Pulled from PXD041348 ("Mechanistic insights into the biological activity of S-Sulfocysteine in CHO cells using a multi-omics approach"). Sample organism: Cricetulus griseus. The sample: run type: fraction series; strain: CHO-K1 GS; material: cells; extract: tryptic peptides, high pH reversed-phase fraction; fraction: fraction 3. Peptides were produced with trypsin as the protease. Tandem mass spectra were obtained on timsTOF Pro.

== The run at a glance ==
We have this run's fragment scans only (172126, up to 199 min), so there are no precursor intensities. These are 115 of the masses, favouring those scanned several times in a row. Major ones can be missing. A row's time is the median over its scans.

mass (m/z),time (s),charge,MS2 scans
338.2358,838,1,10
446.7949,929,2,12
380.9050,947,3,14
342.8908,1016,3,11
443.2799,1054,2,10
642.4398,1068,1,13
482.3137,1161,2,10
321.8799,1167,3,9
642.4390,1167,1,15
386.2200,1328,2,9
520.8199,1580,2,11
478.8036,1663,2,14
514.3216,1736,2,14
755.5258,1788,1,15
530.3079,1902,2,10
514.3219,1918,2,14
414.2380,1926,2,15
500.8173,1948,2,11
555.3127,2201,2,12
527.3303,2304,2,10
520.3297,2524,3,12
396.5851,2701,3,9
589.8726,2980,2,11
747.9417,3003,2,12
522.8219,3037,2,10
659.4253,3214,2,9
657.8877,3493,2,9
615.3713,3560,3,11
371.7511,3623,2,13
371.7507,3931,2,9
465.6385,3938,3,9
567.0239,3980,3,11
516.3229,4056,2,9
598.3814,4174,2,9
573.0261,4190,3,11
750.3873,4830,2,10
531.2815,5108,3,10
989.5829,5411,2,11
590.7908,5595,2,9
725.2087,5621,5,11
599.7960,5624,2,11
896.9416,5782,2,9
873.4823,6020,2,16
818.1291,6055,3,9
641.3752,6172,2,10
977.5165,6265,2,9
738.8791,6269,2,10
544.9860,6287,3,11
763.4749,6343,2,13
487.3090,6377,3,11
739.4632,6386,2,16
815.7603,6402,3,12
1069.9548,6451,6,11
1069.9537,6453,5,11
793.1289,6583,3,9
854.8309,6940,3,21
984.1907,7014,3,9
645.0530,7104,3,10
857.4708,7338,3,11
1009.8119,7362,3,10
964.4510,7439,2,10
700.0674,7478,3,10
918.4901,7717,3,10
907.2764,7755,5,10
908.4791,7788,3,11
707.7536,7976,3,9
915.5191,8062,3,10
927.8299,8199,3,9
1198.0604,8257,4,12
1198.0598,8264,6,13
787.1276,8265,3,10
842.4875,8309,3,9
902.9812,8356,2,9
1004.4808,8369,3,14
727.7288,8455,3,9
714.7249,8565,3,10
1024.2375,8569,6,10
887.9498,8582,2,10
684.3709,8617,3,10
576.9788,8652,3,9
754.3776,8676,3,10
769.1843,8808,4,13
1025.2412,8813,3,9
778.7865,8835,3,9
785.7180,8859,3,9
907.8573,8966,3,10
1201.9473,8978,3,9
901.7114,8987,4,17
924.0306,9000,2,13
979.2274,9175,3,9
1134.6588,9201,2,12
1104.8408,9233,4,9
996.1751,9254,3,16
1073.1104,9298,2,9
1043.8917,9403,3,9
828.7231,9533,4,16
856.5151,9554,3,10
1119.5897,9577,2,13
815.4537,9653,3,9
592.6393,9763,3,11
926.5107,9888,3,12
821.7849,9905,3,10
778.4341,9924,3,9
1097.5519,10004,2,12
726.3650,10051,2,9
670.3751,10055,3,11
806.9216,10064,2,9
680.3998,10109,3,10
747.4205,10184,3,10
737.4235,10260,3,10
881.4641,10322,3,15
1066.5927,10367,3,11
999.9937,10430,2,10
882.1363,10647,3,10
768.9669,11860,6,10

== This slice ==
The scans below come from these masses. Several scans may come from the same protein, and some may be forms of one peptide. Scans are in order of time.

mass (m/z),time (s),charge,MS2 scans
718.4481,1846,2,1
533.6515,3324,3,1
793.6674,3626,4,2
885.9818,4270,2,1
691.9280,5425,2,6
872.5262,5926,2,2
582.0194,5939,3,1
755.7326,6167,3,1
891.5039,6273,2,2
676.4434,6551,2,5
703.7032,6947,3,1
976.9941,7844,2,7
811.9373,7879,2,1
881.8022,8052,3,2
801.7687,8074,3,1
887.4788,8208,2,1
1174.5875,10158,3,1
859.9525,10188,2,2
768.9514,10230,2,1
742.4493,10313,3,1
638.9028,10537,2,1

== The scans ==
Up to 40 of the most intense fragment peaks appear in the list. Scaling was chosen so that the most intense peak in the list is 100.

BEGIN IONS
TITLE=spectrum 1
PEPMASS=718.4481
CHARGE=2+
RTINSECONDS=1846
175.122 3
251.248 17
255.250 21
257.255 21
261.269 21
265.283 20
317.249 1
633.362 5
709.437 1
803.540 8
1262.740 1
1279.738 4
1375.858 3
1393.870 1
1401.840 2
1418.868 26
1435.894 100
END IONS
Peak annotations:
- y1, 175.122
- y4, 803.540
- b3, 633.362
- precursor-H2O(2+), 709.437
- precursor, 1435.894
First choice: (+304.21)-GRDPVK(+304.21)R [0.90]
Source protein: Eukaryotic translation initiation factor 4 gamma 1 isoform 1 (H671_4g11665, A0A061I4T0)

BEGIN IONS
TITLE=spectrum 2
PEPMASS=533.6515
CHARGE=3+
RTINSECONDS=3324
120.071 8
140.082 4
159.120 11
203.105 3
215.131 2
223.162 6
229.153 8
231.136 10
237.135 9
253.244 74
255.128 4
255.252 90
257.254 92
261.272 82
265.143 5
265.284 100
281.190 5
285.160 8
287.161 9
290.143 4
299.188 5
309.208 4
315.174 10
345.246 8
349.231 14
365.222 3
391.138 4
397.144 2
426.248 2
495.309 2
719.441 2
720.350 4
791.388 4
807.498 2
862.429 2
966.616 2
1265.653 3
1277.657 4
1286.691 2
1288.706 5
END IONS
Peak annotations:
- y2, 290.143
- y6, 720.350
- y7, 791.388
- y8, 862.429
- b4, 966.616
First choice: (+304.21)-K(+304.21)AASLTEDR [0.90]
Source protein: Eukaryotic translation initiation factor 4 gamma 1 isoform 1 (H671_4g11665, A0A061I4T0)

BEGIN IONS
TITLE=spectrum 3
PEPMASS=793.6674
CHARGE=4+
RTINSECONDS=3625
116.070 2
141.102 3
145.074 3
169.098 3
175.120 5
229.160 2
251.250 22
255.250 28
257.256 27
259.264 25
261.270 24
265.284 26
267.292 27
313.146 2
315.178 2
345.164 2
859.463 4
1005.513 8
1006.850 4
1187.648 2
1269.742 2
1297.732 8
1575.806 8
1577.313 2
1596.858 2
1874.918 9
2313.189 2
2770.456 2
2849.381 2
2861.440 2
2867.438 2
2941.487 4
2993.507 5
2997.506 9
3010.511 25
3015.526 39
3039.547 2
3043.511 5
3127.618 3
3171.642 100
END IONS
Peak annotations:
- y1, 175.120
- y8, 859.463
- y11, 1187.648
- y15, 1575.806
- y18, 1874.918
- b9, 1297.732
- b12, 1596.858
- b19, 2313.189
- a9, 1269.742
- precursor, 3171.642
First choice: (+304.21)-GSSGGSGAK(+304.21)PSDTASEATRPATSTLNR [0.60]; or something else [0.40]
Source protein: Eukaryotic translation initiation factor 4 gamma 1 isoform 1 (H671_4g11665, A0A061I4T0), if the peptide is right

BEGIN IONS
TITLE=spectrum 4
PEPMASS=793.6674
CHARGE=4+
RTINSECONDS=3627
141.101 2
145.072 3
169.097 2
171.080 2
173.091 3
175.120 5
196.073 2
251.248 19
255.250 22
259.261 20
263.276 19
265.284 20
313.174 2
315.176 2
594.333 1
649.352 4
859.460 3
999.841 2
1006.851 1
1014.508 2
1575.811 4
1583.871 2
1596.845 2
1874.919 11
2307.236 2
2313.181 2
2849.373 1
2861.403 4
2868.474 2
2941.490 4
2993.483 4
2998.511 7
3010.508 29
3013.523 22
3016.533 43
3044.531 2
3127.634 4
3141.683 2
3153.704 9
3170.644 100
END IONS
Peak annotations:
- y1, 175.120
- y8, 859.460
- y11(2+), 594.333
- y15, 1575.811
- y18, 1874.919
- y19, 2307.236
- b12, 1596.845
- b19, 2313.181
- b26(3+), 999.841
First choice: (+304.21)-GSSGGSGAK(+304.21)PSDTASEATRPATSTLNR [0.60]; or something else [0.40]
Source protein: Eukaryotic translation initiation factor 4 gamma 1 isoform 1 (H671_4g11665, A0A061I4T0), if the peptide is right

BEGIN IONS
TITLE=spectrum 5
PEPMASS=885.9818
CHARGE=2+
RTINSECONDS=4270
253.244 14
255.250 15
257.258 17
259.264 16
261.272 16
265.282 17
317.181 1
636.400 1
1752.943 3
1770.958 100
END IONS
Peak annotations:
- y3, 636.400
- precursor, 1770.958
First choice: (+304.21)-AQEWNTTNAK(+304.21) [0.60]; or something else [0.40]
Source protein: RAB7A interacting MON1-CCZ1 complex subunit 1 (Rimoc1, A0A8C2QLW7), if the peptide is right

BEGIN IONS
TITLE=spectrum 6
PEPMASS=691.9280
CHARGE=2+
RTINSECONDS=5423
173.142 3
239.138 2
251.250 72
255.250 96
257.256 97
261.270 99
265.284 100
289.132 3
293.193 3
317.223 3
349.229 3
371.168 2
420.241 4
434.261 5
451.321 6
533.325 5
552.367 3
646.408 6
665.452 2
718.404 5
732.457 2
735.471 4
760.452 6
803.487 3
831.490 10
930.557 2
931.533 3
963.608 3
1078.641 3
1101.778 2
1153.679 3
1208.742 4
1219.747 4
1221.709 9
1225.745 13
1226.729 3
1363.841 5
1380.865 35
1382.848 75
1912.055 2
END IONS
Peak annotations:
- y1, 451.321
- y2, 552.367
- y3, 665.452
- y6, 963.608
- b1, 420.241
- b2, 533.325
- b4, 718.404
- b5, 831.490
- precursor, 1382.848
First choice: (+304.21)-DLGQLTK(+304.21) [0.90]
Source protein: Alpha-1,4 glucan phosphorylase (Pygl, A0A9J7GYB8)
Likely co-fragmented peptide: (+304.21)-EVLNAVK(+304.21) (2+), giving b3 646.408, y4 735.471, b4 760.452, b6 930.557

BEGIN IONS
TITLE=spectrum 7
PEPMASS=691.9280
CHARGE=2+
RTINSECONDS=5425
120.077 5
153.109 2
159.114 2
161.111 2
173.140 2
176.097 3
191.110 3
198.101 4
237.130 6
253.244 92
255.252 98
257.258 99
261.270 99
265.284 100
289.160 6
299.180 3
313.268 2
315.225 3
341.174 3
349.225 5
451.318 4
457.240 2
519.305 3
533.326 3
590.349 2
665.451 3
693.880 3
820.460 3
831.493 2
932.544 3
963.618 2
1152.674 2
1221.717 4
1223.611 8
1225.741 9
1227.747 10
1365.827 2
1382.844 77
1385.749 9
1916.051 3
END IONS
Same precursor as scan 6 and at about the same time. Recurring here: scan 6's b2, b5, y1, y3 and y6.
Peak annotations:
- y1, 451.318
- y3, 665.451
- y6, 963.618
- b2, 533.326
- b3, 590.349
- b5, 831.493
- b6, 932.544
- precursor, 1382.844
First choice: (+304.21)-DLGQLTK(+304.21) [0.90]
Source protein: Alpha-1,4 glucan phosphorylase (Pygl, A0A9J7GYB8)

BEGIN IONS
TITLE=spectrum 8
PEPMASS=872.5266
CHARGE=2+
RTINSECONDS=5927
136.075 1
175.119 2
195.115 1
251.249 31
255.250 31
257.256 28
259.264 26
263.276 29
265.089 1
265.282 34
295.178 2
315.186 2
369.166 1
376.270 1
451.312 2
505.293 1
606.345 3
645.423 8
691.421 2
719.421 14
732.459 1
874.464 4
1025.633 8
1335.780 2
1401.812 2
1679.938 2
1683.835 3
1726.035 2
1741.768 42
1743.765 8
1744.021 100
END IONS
Peak annotations:
- y1, 451.312
- y3, 645.423
- y4, 732.459
- y7, 1025.633
- b2, 505.293
- b3, 606.345
- b4, 719.421
First choice: (+304.21)-EATLPPVSPPK(+304.21) [0.90]
Source protein: Eukaryotic translation initiation factor 4 gamma 1 isoform 1 (H671_4g11665, A0A061I4T0)

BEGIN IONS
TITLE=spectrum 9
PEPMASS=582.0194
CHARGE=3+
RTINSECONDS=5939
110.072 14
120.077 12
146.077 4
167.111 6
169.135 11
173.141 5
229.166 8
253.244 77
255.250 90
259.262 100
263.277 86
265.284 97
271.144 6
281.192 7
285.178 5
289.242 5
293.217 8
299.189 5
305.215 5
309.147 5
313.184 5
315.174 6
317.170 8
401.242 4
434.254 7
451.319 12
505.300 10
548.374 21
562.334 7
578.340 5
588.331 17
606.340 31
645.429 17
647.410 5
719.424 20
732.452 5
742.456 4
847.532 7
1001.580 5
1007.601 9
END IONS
The same neutral mass as scan 8, in a different charge state and at about the same time. Shared peaks include that scan's b2, b3, b4, y1, y3 and y4.
Peak annotations:
- y1, 451.319
- y2, 548.374
- y3, 645.429
- y4, 732.452
- b1, 434.254
- b2, 505.300
- b3, 606.340
- b4, 719.424
- y7-H2O, 1007.601
- b3-H2O, 588.331
- a3, 578.340
- intact tag, 305.215
First choice: (+304.21)-EATLPPVSPPK(+304.21) [0.99]
Source protein: Eukaryotic translation initiation factor 4 gamma 1 isoform 1 (H671_4g11665, A0A061I4T0)

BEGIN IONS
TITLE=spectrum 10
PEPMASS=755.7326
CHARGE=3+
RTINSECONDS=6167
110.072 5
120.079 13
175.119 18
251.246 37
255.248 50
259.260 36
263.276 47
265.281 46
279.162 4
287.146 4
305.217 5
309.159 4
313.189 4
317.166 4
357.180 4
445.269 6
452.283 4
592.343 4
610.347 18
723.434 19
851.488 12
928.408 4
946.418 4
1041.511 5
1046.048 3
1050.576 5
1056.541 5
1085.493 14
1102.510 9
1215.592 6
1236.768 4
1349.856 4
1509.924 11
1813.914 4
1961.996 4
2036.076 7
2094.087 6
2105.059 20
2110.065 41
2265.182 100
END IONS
Peak annotations:
- y1, 175.119
- y3, 445.269
- y9, 1102.510
- y10, 1215.592
- y16, 1813.914
- b1, 452.283
- b3, 610.347
- b4, 723.434
- b5, 851.488
- b7, 1050.576
- b16(2+), 1046.048
- y9-NH3, 1085.493
- b3-H2O, 592.343
- precursor, 2265.182
- ALQ internal, 313.189
- imm F, 120.079
First choice: (+304.21)-FSALQQALPTENTDNRR [0.99]
Source protein: Eukaryotic translation initiation factor 4 gamma 1 isoform 1 (H671_4g11665, A0A061I4T0)

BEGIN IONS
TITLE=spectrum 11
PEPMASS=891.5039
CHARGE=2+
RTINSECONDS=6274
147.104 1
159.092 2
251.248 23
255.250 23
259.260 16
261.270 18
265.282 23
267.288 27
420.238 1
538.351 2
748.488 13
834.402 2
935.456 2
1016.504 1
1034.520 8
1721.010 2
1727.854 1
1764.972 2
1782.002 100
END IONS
Peak annotations:
- y2, 538.351
- y4, 748.488
- b1, 420.238
- b5, 834.402
- b6, 935.456
- b7, 1034.520
- b7-H2O, 1016.504
- precursor, 1782.002
- imm W, 159.092
First choice: (+304.21)-DGGWNTVPISK(+304.21) [0.90]
Source protein: Eukaryotic translation initiation factor 4 gamma 1 isoform 1 (H671_4g11665, A0A061I4T0)

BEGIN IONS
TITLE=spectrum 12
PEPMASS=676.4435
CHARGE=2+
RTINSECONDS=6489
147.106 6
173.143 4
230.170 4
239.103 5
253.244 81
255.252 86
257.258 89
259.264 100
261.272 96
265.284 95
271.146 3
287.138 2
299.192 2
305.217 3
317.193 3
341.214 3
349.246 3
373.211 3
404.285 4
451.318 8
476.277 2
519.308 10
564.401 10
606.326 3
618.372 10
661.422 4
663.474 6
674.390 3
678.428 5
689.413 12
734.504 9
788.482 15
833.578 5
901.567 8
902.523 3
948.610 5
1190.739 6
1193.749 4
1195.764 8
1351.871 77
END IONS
Peak annotations:
- y1, 451.318
- y2, 564.401
- y3, 663.474
- y4, 734.504
- y5, 833.578
- y6, 948.610
- b1, 404.285
- b2, 519.308
- b3, 618.372
- b4, 689.413
- b5, 788.482
- b6, 901.567
- a4, 661.422
- precursor, 1351.871
First choice: (+304.21)-VDVAVLK(+304.21) [0.90]
Source protein: Eukaryotic translation initiation factor 4 gamma 1 isoform 1 (H671_4g11665, A0A061I4T0)

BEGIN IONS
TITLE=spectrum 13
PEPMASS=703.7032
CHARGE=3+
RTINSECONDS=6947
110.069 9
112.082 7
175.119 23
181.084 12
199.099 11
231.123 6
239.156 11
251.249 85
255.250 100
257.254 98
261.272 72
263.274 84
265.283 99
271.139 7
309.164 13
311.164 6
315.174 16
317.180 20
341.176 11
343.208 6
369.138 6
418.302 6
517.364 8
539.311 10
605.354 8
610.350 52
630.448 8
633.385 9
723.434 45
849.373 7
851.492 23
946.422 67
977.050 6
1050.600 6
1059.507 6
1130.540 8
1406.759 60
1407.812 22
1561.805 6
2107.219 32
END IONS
Compared with scan 10, the neutral mass is about 156.09 Da lighter. Shared peaks include that scan's b3, b4, b5, b7 and y1. Shifted by that mass: scan 10's y9 to 946.422 (y8 here), y10 to 1059.507 (y9 here).
Peak annotations:
- y1, 175.119
- y7, 849.373
- y8, 946.422
- y9, 1059.507
- y10, 1130.540
- b2, 539.311
- b3, 610.350
- b4, 723.434
- b5, 851.492
- b7, 1050.600
First choice: (+304.21)-FSALQQALPTENTDNR [0.99]
Source protein: Eukaryotic translation initiation factor 4 gamma 1 isoform 1 (H671_4g11665, A0A061I4T0)

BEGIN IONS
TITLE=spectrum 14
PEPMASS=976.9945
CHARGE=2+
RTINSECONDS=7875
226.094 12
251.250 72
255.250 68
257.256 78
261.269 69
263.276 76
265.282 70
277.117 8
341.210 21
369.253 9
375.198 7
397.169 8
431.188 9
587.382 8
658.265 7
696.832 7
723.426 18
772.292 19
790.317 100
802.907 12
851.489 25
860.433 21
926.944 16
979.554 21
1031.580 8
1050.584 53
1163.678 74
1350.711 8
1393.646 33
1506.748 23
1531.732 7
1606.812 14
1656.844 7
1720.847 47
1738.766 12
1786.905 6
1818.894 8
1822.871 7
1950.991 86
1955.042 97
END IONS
Against scan 13, this peptide measures about 156.11 Da lighter. Shared peaks include that scan's b4, b5 and b7. Shifted by that mass: scan 13's y8 to 790.317 (y7 here).
Peak annotations:
- y7, 790.317
- b4, 723.426
- b5, 851.489
- b6, 979.554
- b7, 1050.584
- b8, 1163.678
- y7-H2O, 772.292
- PTENTD internal, 658.265
First choice: (+304.21)-FSALQQALPTENTDN [0.80]; or something else [0.20]
Source protein: Eukaryotic translation initiation factor 4 gamma 1 isoform 1 (H671_4g11665, A0A061I4T0), if the peptide is right

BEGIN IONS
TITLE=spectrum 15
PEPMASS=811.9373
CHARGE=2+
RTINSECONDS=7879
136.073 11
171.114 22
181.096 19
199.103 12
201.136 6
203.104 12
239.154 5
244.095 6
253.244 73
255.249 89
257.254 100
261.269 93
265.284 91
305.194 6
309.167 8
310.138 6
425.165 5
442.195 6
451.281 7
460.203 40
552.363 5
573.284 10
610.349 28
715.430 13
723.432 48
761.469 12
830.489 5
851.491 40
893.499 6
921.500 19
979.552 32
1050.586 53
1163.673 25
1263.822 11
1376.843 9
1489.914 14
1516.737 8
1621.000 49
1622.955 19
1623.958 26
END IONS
Compared with scan 13, this peptide measures about 486.23 Da lighter. The peaks in common include that scan's b3, b4, b5 and b7. Moved by the same mass: scan 13's y8 to 460.203 (y4 here), y9 to 573.284 (y5 here).
Peak annotations:
- y4, 460.203
- y5, 573.284
- b3, 610.349
- b4, 723.432
- b5, 851.491
- b6, 979.552
- b7, 1050.586
- b8, 1163.673
- y2-H2O, 244.095
- y4-H2O, 442.195
First choice: (+304.21)-FSALQQALPTEN [0.99]
Source protein: Eukaryotic translation initiation factor 4 gamma 1 isoform 1 (H671_4g11665, A0A061I4T0)

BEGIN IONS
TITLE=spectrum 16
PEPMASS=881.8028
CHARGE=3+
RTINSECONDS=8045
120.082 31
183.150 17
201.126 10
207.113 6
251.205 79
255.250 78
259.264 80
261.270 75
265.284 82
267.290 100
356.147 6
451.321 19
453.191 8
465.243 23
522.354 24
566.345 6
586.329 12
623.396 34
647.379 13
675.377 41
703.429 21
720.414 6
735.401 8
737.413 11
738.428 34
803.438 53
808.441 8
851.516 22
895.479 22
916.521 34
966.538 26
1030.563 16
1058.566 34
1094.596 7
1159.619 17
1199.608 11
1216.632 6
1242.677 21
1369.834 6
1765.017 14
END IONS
Peak annotations:
- y1, 451.321
- y2, 522.354
- y3, 623.396
- y4, 738.428
- y5, 851.516
- y6, 966.538
- y7, 1094.596
- b1, 465.243
- b3, 675.377
- b4, 803.438
- b5, 916.521
- b6, 1030.563
- b8, 1216.632
- y4-H2O, 720.414
- b8-NH3, 1199.608
- a3, 647.379
- imm F, 120.082
First choice: (+304.21)-C(+57.02)PIQLNEGVSFQDLDTAK(+304.21) [0.99]
Source protein: RAB7A interacting MON1-CCZ1 complex subunit 1 (Rimoc1, A0A8C2QLW7)

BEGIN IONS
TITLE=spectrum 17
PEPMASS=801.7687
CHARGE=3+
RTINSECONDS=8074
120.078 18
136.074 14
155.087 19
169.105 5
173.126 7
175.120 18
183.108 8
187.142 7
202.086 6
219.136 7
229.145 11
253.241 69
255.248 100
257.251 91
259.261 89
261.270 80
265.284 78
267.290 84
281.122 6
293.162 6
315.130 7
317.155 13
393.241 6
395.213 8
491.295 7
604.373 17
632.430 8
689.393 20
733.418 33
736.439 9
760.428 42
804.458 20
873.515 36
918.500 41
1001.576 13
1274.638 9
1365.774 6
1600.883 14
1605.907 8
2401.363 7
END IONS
Peak annotations:
- y1, 175.120
- y6, 689.393
- y7, 760.428
- y8, 873.515
- y9, 1001.576
- b1, 491.295
- b2, 604.373
- b3, 733.418
- b4, 804.458
- b5, 918.500
- EAN internal, 315.130
First choice: (+304.21)-WIEANLNEQQIASNTLVR [0.99]
Source protein: Eukaryotic translation initiation factor 4 gamma 1 isoform 1 (H671_4g11665, A0A061I4T0)

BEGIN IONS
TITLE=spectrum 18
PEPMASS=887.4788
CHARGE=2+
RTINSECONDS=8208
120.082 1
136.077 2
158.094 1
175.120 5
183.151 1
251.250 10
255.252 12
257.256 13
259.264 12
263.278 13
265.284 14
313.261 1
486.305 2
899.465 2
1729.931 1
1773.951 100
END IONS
Peak annotations:
- y1, 175.120
- y4, 486.305
- b5, 899.465
- y1-NH3, 158.094
- precursor, 1773.951
- imm F, 120.082
- imm Y, 136.077
First choice: (+304.21)-C(+57.02)YSAIIFETPLR [0.90]
Source protein: Eukaryotic translation initiation factor 4 gamma 1 isoform 1 (H671_4g11665, A0A061I4T0)

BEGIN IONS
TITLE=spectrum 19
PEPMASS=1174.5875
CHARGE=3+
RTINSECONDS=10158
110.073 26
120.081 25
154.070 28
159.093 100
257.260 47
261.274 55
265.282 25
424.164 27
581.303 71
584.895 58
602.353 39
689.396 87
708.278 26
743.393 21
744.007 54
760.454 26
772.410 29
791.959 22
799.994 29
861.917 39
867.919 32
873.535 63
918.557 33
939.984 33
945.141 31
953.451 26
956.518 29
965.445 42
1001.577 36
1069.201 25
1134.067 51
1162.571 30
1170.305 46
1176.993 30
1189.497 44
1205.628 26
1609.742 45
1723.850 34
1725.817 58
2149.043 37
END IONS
Compared with scan 17, this peptide measures about 1118.46 Da heavier. Shared peaks include scan 17's y6 and y9. Shifted by that mass: scan 17's b1 to 1609.742 (b11 here).
Peak annotations:
- y5, 602.353
- y6, 689.396
- y9, 1001.577
- y13(2+), 743.393
- b6, 965.445
- b11, 1609.742
- imm F, 120.081
- imm W, 159.093
First choice: (+304.21)-EDSSNQPVFDWIEANLNEQQIASNTLVR [0.60]; or something else [0.40]
Source protein: Eukaryotic translation initiation factor 4 gamma 1 isoform 1 (H671_4g11665, A0A061I4T0), if the peptide is right

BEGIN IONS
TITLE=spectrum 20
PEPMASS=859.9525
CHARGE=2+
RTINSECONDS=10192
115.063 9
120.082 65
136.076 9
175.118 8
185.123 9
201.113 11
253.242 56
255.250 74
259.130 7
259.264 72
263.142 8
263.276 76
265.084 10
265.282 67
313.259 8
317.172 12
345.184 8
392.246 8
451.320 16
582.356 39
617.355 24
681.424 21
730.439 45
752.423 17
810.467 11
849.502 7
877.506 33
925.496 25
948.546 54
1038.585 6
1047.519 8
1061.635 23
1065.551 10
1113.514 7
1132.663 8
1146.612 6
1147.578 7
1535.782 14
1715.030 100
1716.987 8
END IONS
Peak annotations: -
First choice: no confident match
A peptide near this m/z would explain some peaks: (+304.21)-SPQLFALAENC(+57.02)IDEVMK(+304.21) (3+), giving y1 451.320, y2 582.356, b3 617.355, y3 681.424, b4 730.439, y4 810.467, b5 877.506, y5 925.496, b6 948.546, y6 1038.585, b7 1061.635, b8 1132.663, b11 1535.782

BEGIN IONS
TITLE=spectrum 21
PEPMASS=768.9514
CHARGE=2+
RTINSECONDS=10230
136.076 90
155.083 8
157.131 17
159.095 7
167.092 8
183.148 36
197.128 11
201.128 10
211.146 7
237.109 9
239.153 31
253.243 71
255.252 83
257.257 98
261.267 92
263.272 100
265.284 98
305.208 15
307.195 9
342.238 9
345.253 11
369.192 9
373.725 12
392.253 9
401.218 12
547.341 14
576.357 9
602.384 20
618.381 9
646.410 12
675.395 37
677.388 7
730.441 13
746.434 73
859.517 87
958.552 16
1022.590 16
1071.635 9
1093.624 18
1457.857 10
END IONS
Peak annotations:
- b2, 547.341
- b3, 675.395
- b4, 746.434
- b5, 859.517
- b6, 1022.590
- b7, 1093.624
- imm Y, 136.076
First choice: (+304.21)-ELQALYALQAL [0.99]
Source protein: Eukaryotic translation initiation factor 4 gamma 1 isoform 1 (H671_4g11665, A0A061I4T0)

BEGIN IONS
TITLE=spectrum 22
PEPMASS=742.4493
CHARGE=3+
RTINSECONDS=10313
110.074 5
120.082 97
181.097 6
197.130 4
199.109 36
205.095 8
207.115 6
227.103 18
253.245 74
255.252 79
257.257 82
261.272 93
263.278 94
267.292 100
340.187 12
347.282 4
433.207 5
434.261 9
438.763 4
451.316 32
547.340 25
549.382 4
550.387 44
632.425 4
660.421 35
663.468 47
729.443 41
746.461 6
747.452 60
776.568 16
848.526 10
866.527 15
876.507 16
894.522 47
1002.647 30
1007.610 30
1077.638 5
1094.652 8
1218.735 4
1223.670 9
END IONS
Peak annotations:
- y1, 451.316
- y2, 550.387
- y3, 663.468
- y4, 776.568
- y6, 1002.647
- y8, 1218.735
- b1, 434.261
- b2, 547.340
- b3, 660.421
- b4, 747.452
- b5, 894.522
- b6, 1007.610
- b7, 1094.652
- b8, 1223.670
- b4-H2O, 729.443
- b5-H2O, 876.507
- a3, 632.425
- a5, 866.527
- EP-CO internal, 199.109
- EP internal, 227.103
- PEI internal, 340.187
- imm F, 120.082
First choice: (+304.21)-ELLSFLSEPEILVK(+304.21) [0.99]
Source protein: RAB7A interacting MON1-CCZ1 complex subunit 1 (Rimoc1, A0A8C2QLW7)

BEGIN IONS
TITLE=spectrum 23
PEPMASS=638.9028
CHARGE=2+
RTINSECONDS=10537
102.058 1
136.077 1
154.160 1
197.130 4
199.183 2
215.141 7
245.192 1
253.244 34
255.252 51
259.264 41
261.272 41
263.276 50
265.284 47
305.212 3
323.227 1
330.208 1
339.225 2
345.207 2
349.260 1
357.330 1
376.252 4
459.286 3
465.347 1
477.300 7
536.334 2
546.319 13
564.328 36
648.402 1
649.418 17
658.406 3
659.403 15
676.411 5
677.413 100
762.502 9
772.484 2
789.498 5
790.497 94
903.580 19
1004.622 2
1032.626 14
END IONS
Peak annotations:
- b1, 376.252
- b2, 477.300
- b3, 564.328
- b4, 677.413
- b5, 790.497
- b6, 903.580
- b7, 1032.626
- b2-H2O, 459.286
- b3-H2O, 546.319
- b4-H2O, 659.403
- b5-H2O, 772.484
- a3, 536.334
- a4, 649.418
- a5, 762.502
- a7, 1004.622
- intact tag, 305.212
First choice: (+304.21)-ATSLLLEIL [0.99]
Source protein: Eukaryotic translation initiation factor 4 gamma 1 isoform 1 (H671_4g11665, A0A061I4T0)

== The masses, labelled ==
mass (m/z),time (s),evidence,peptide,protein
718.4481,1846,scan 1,(+304.21)-GRDPVK(+304.21)R,Eukaryotic translation initiation factor 4 gamma 1 isoform 1 (A0A061I4T0)
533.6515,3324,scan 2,(+304.21)-K(+304.21)AASLTEDR,Eukaryotic translation initiation factor 4 gamma 1 isoform 1 (A0A061I4T0)
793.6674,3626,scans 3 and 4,(+304.21)-GSSGGSGAK(+304.21)PSDTASEATRPATSTLNR (uncertain),"Eukaryotic translation initiation factor 4 gamma 1 isoform 1 (A0A061I4T0), if the peptide is right"
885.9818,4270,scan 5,(+304.21)-AQEWNTTNAK(+304.21) (uncertain),"Rimoc1, if the peptide is right"
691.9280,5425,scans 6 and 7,(+304.21)-DLGQLTK(+304.21),Pygl
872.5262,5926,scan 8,(+304.21)-EATLPPVSPPK(+304.21),Eukaryotic translation initiation factor 4 gamma 1 isoform 1 (A0A061I4T0)
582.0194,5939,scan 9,(+304.21)-EATLPPVSPPK(+304.21),Eukaryotic translation initiation factor 4 gamma 1 isoform 1 (A0A061I4T0)
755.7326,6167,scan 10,(+304.21)-FSALQQALPTENTDNRR,Eukaryotic translation initiation factor 4 gamma 1 isoform 1 (A0A061I4T0)
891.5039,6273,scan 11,(+304.21)-DGGWNTVPISK(+304.21),Eukaryotic translation initiation factor 4 gamma 1 isoform 1 (A0A061I4T0)
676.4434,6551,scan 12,(+304.21)-VDVAVLK(+304.21),Eukaryotic translation initiation factor 4 gamma 1 isoform 1 (A0A061I4T0)
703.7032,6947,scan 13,(+304.21)-FSALQQALPTENTDNR,Eukaryotic translation initiation factor 4 gamma 1 isoform 1 (A0A061I4T0)
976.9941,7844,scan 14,(+304.21)-FSALQQALPTENTDN (uncertain),"Eukaryotic translation initiation factor 4 gamma 1 isoform 1 (A0A061I4T0), if the peptide is right"
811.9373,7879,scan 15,(+304.21)-FSALQQALPTEN,Eukaryotic translation initiation factor 4 gamma 1 isoform 1 (A0A061I4T0)
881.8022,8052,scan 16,(+304.21)-C(+57.02)PIQLNEGVSFQDLDTAK(+304.21),Rimoc1
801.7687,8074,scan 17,(+304.21)-WIEANLNEQQIASNTLVR,Eukaryotic translation initiation factor 4 gamma 1 isoform 1 (A0A061I4T0)
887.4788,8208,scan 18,(+304.21)-C(+57.02)YSAIIFETPLR,Eukaryotic translation initiation factor 4 gamma 1 isoform 1 (A0A061I4T0)
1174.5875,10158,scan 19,(+304.21)-EDSSNQPVFDWIEANLNEQQIASNTLVR (uncertain),"Eukaryotic translation initiation factor 4 gamma 1 isoform 1 (A0A061I4T0), if the peptide is right"
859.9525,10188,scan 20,no label,-
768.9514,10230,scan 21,(+304.21)-ELQALYALQAL,Eukaryotic translation initiation factor 4 gamma 1 isoform 1 (A0A061I4T0)
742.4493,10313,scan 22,(+304.21)-ELLSFLSEPEILVK(+304.21),Rimoc1
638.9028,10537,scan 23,(+304.21)-ATSLLLEIL,Eukaryotic translation initiation factor 4 gamma 1 isoform 1 (A0A061I4T0)

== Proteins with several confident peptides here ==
- Scans 1, 2, 8, 9, 10, 11, 12, 13, 15, 17, 18, 21 and 23: 12 peptides of Eukaryotic translation initiation factor 4 gamma 1 isoform 1 (H671_4g11665, A0A061I4T0). These scans cover residues 1012-1022, 1086-1102, 1169-1195, 1333-1341, 1424-1441, 1448-1466 and 1482-1492 of its 1818 residues. Scans 3, 4, 14 and 19 may belong here too.
- Scans 16 and 22: 2 peptides of RAB7A interacting MON1-CCZ1 complex subunit 1 (Rimoc1, A0A8C2QLW7). These scans cover residues 98-111 and 179-196 of its 294 residues. Scan 5 may belong here too.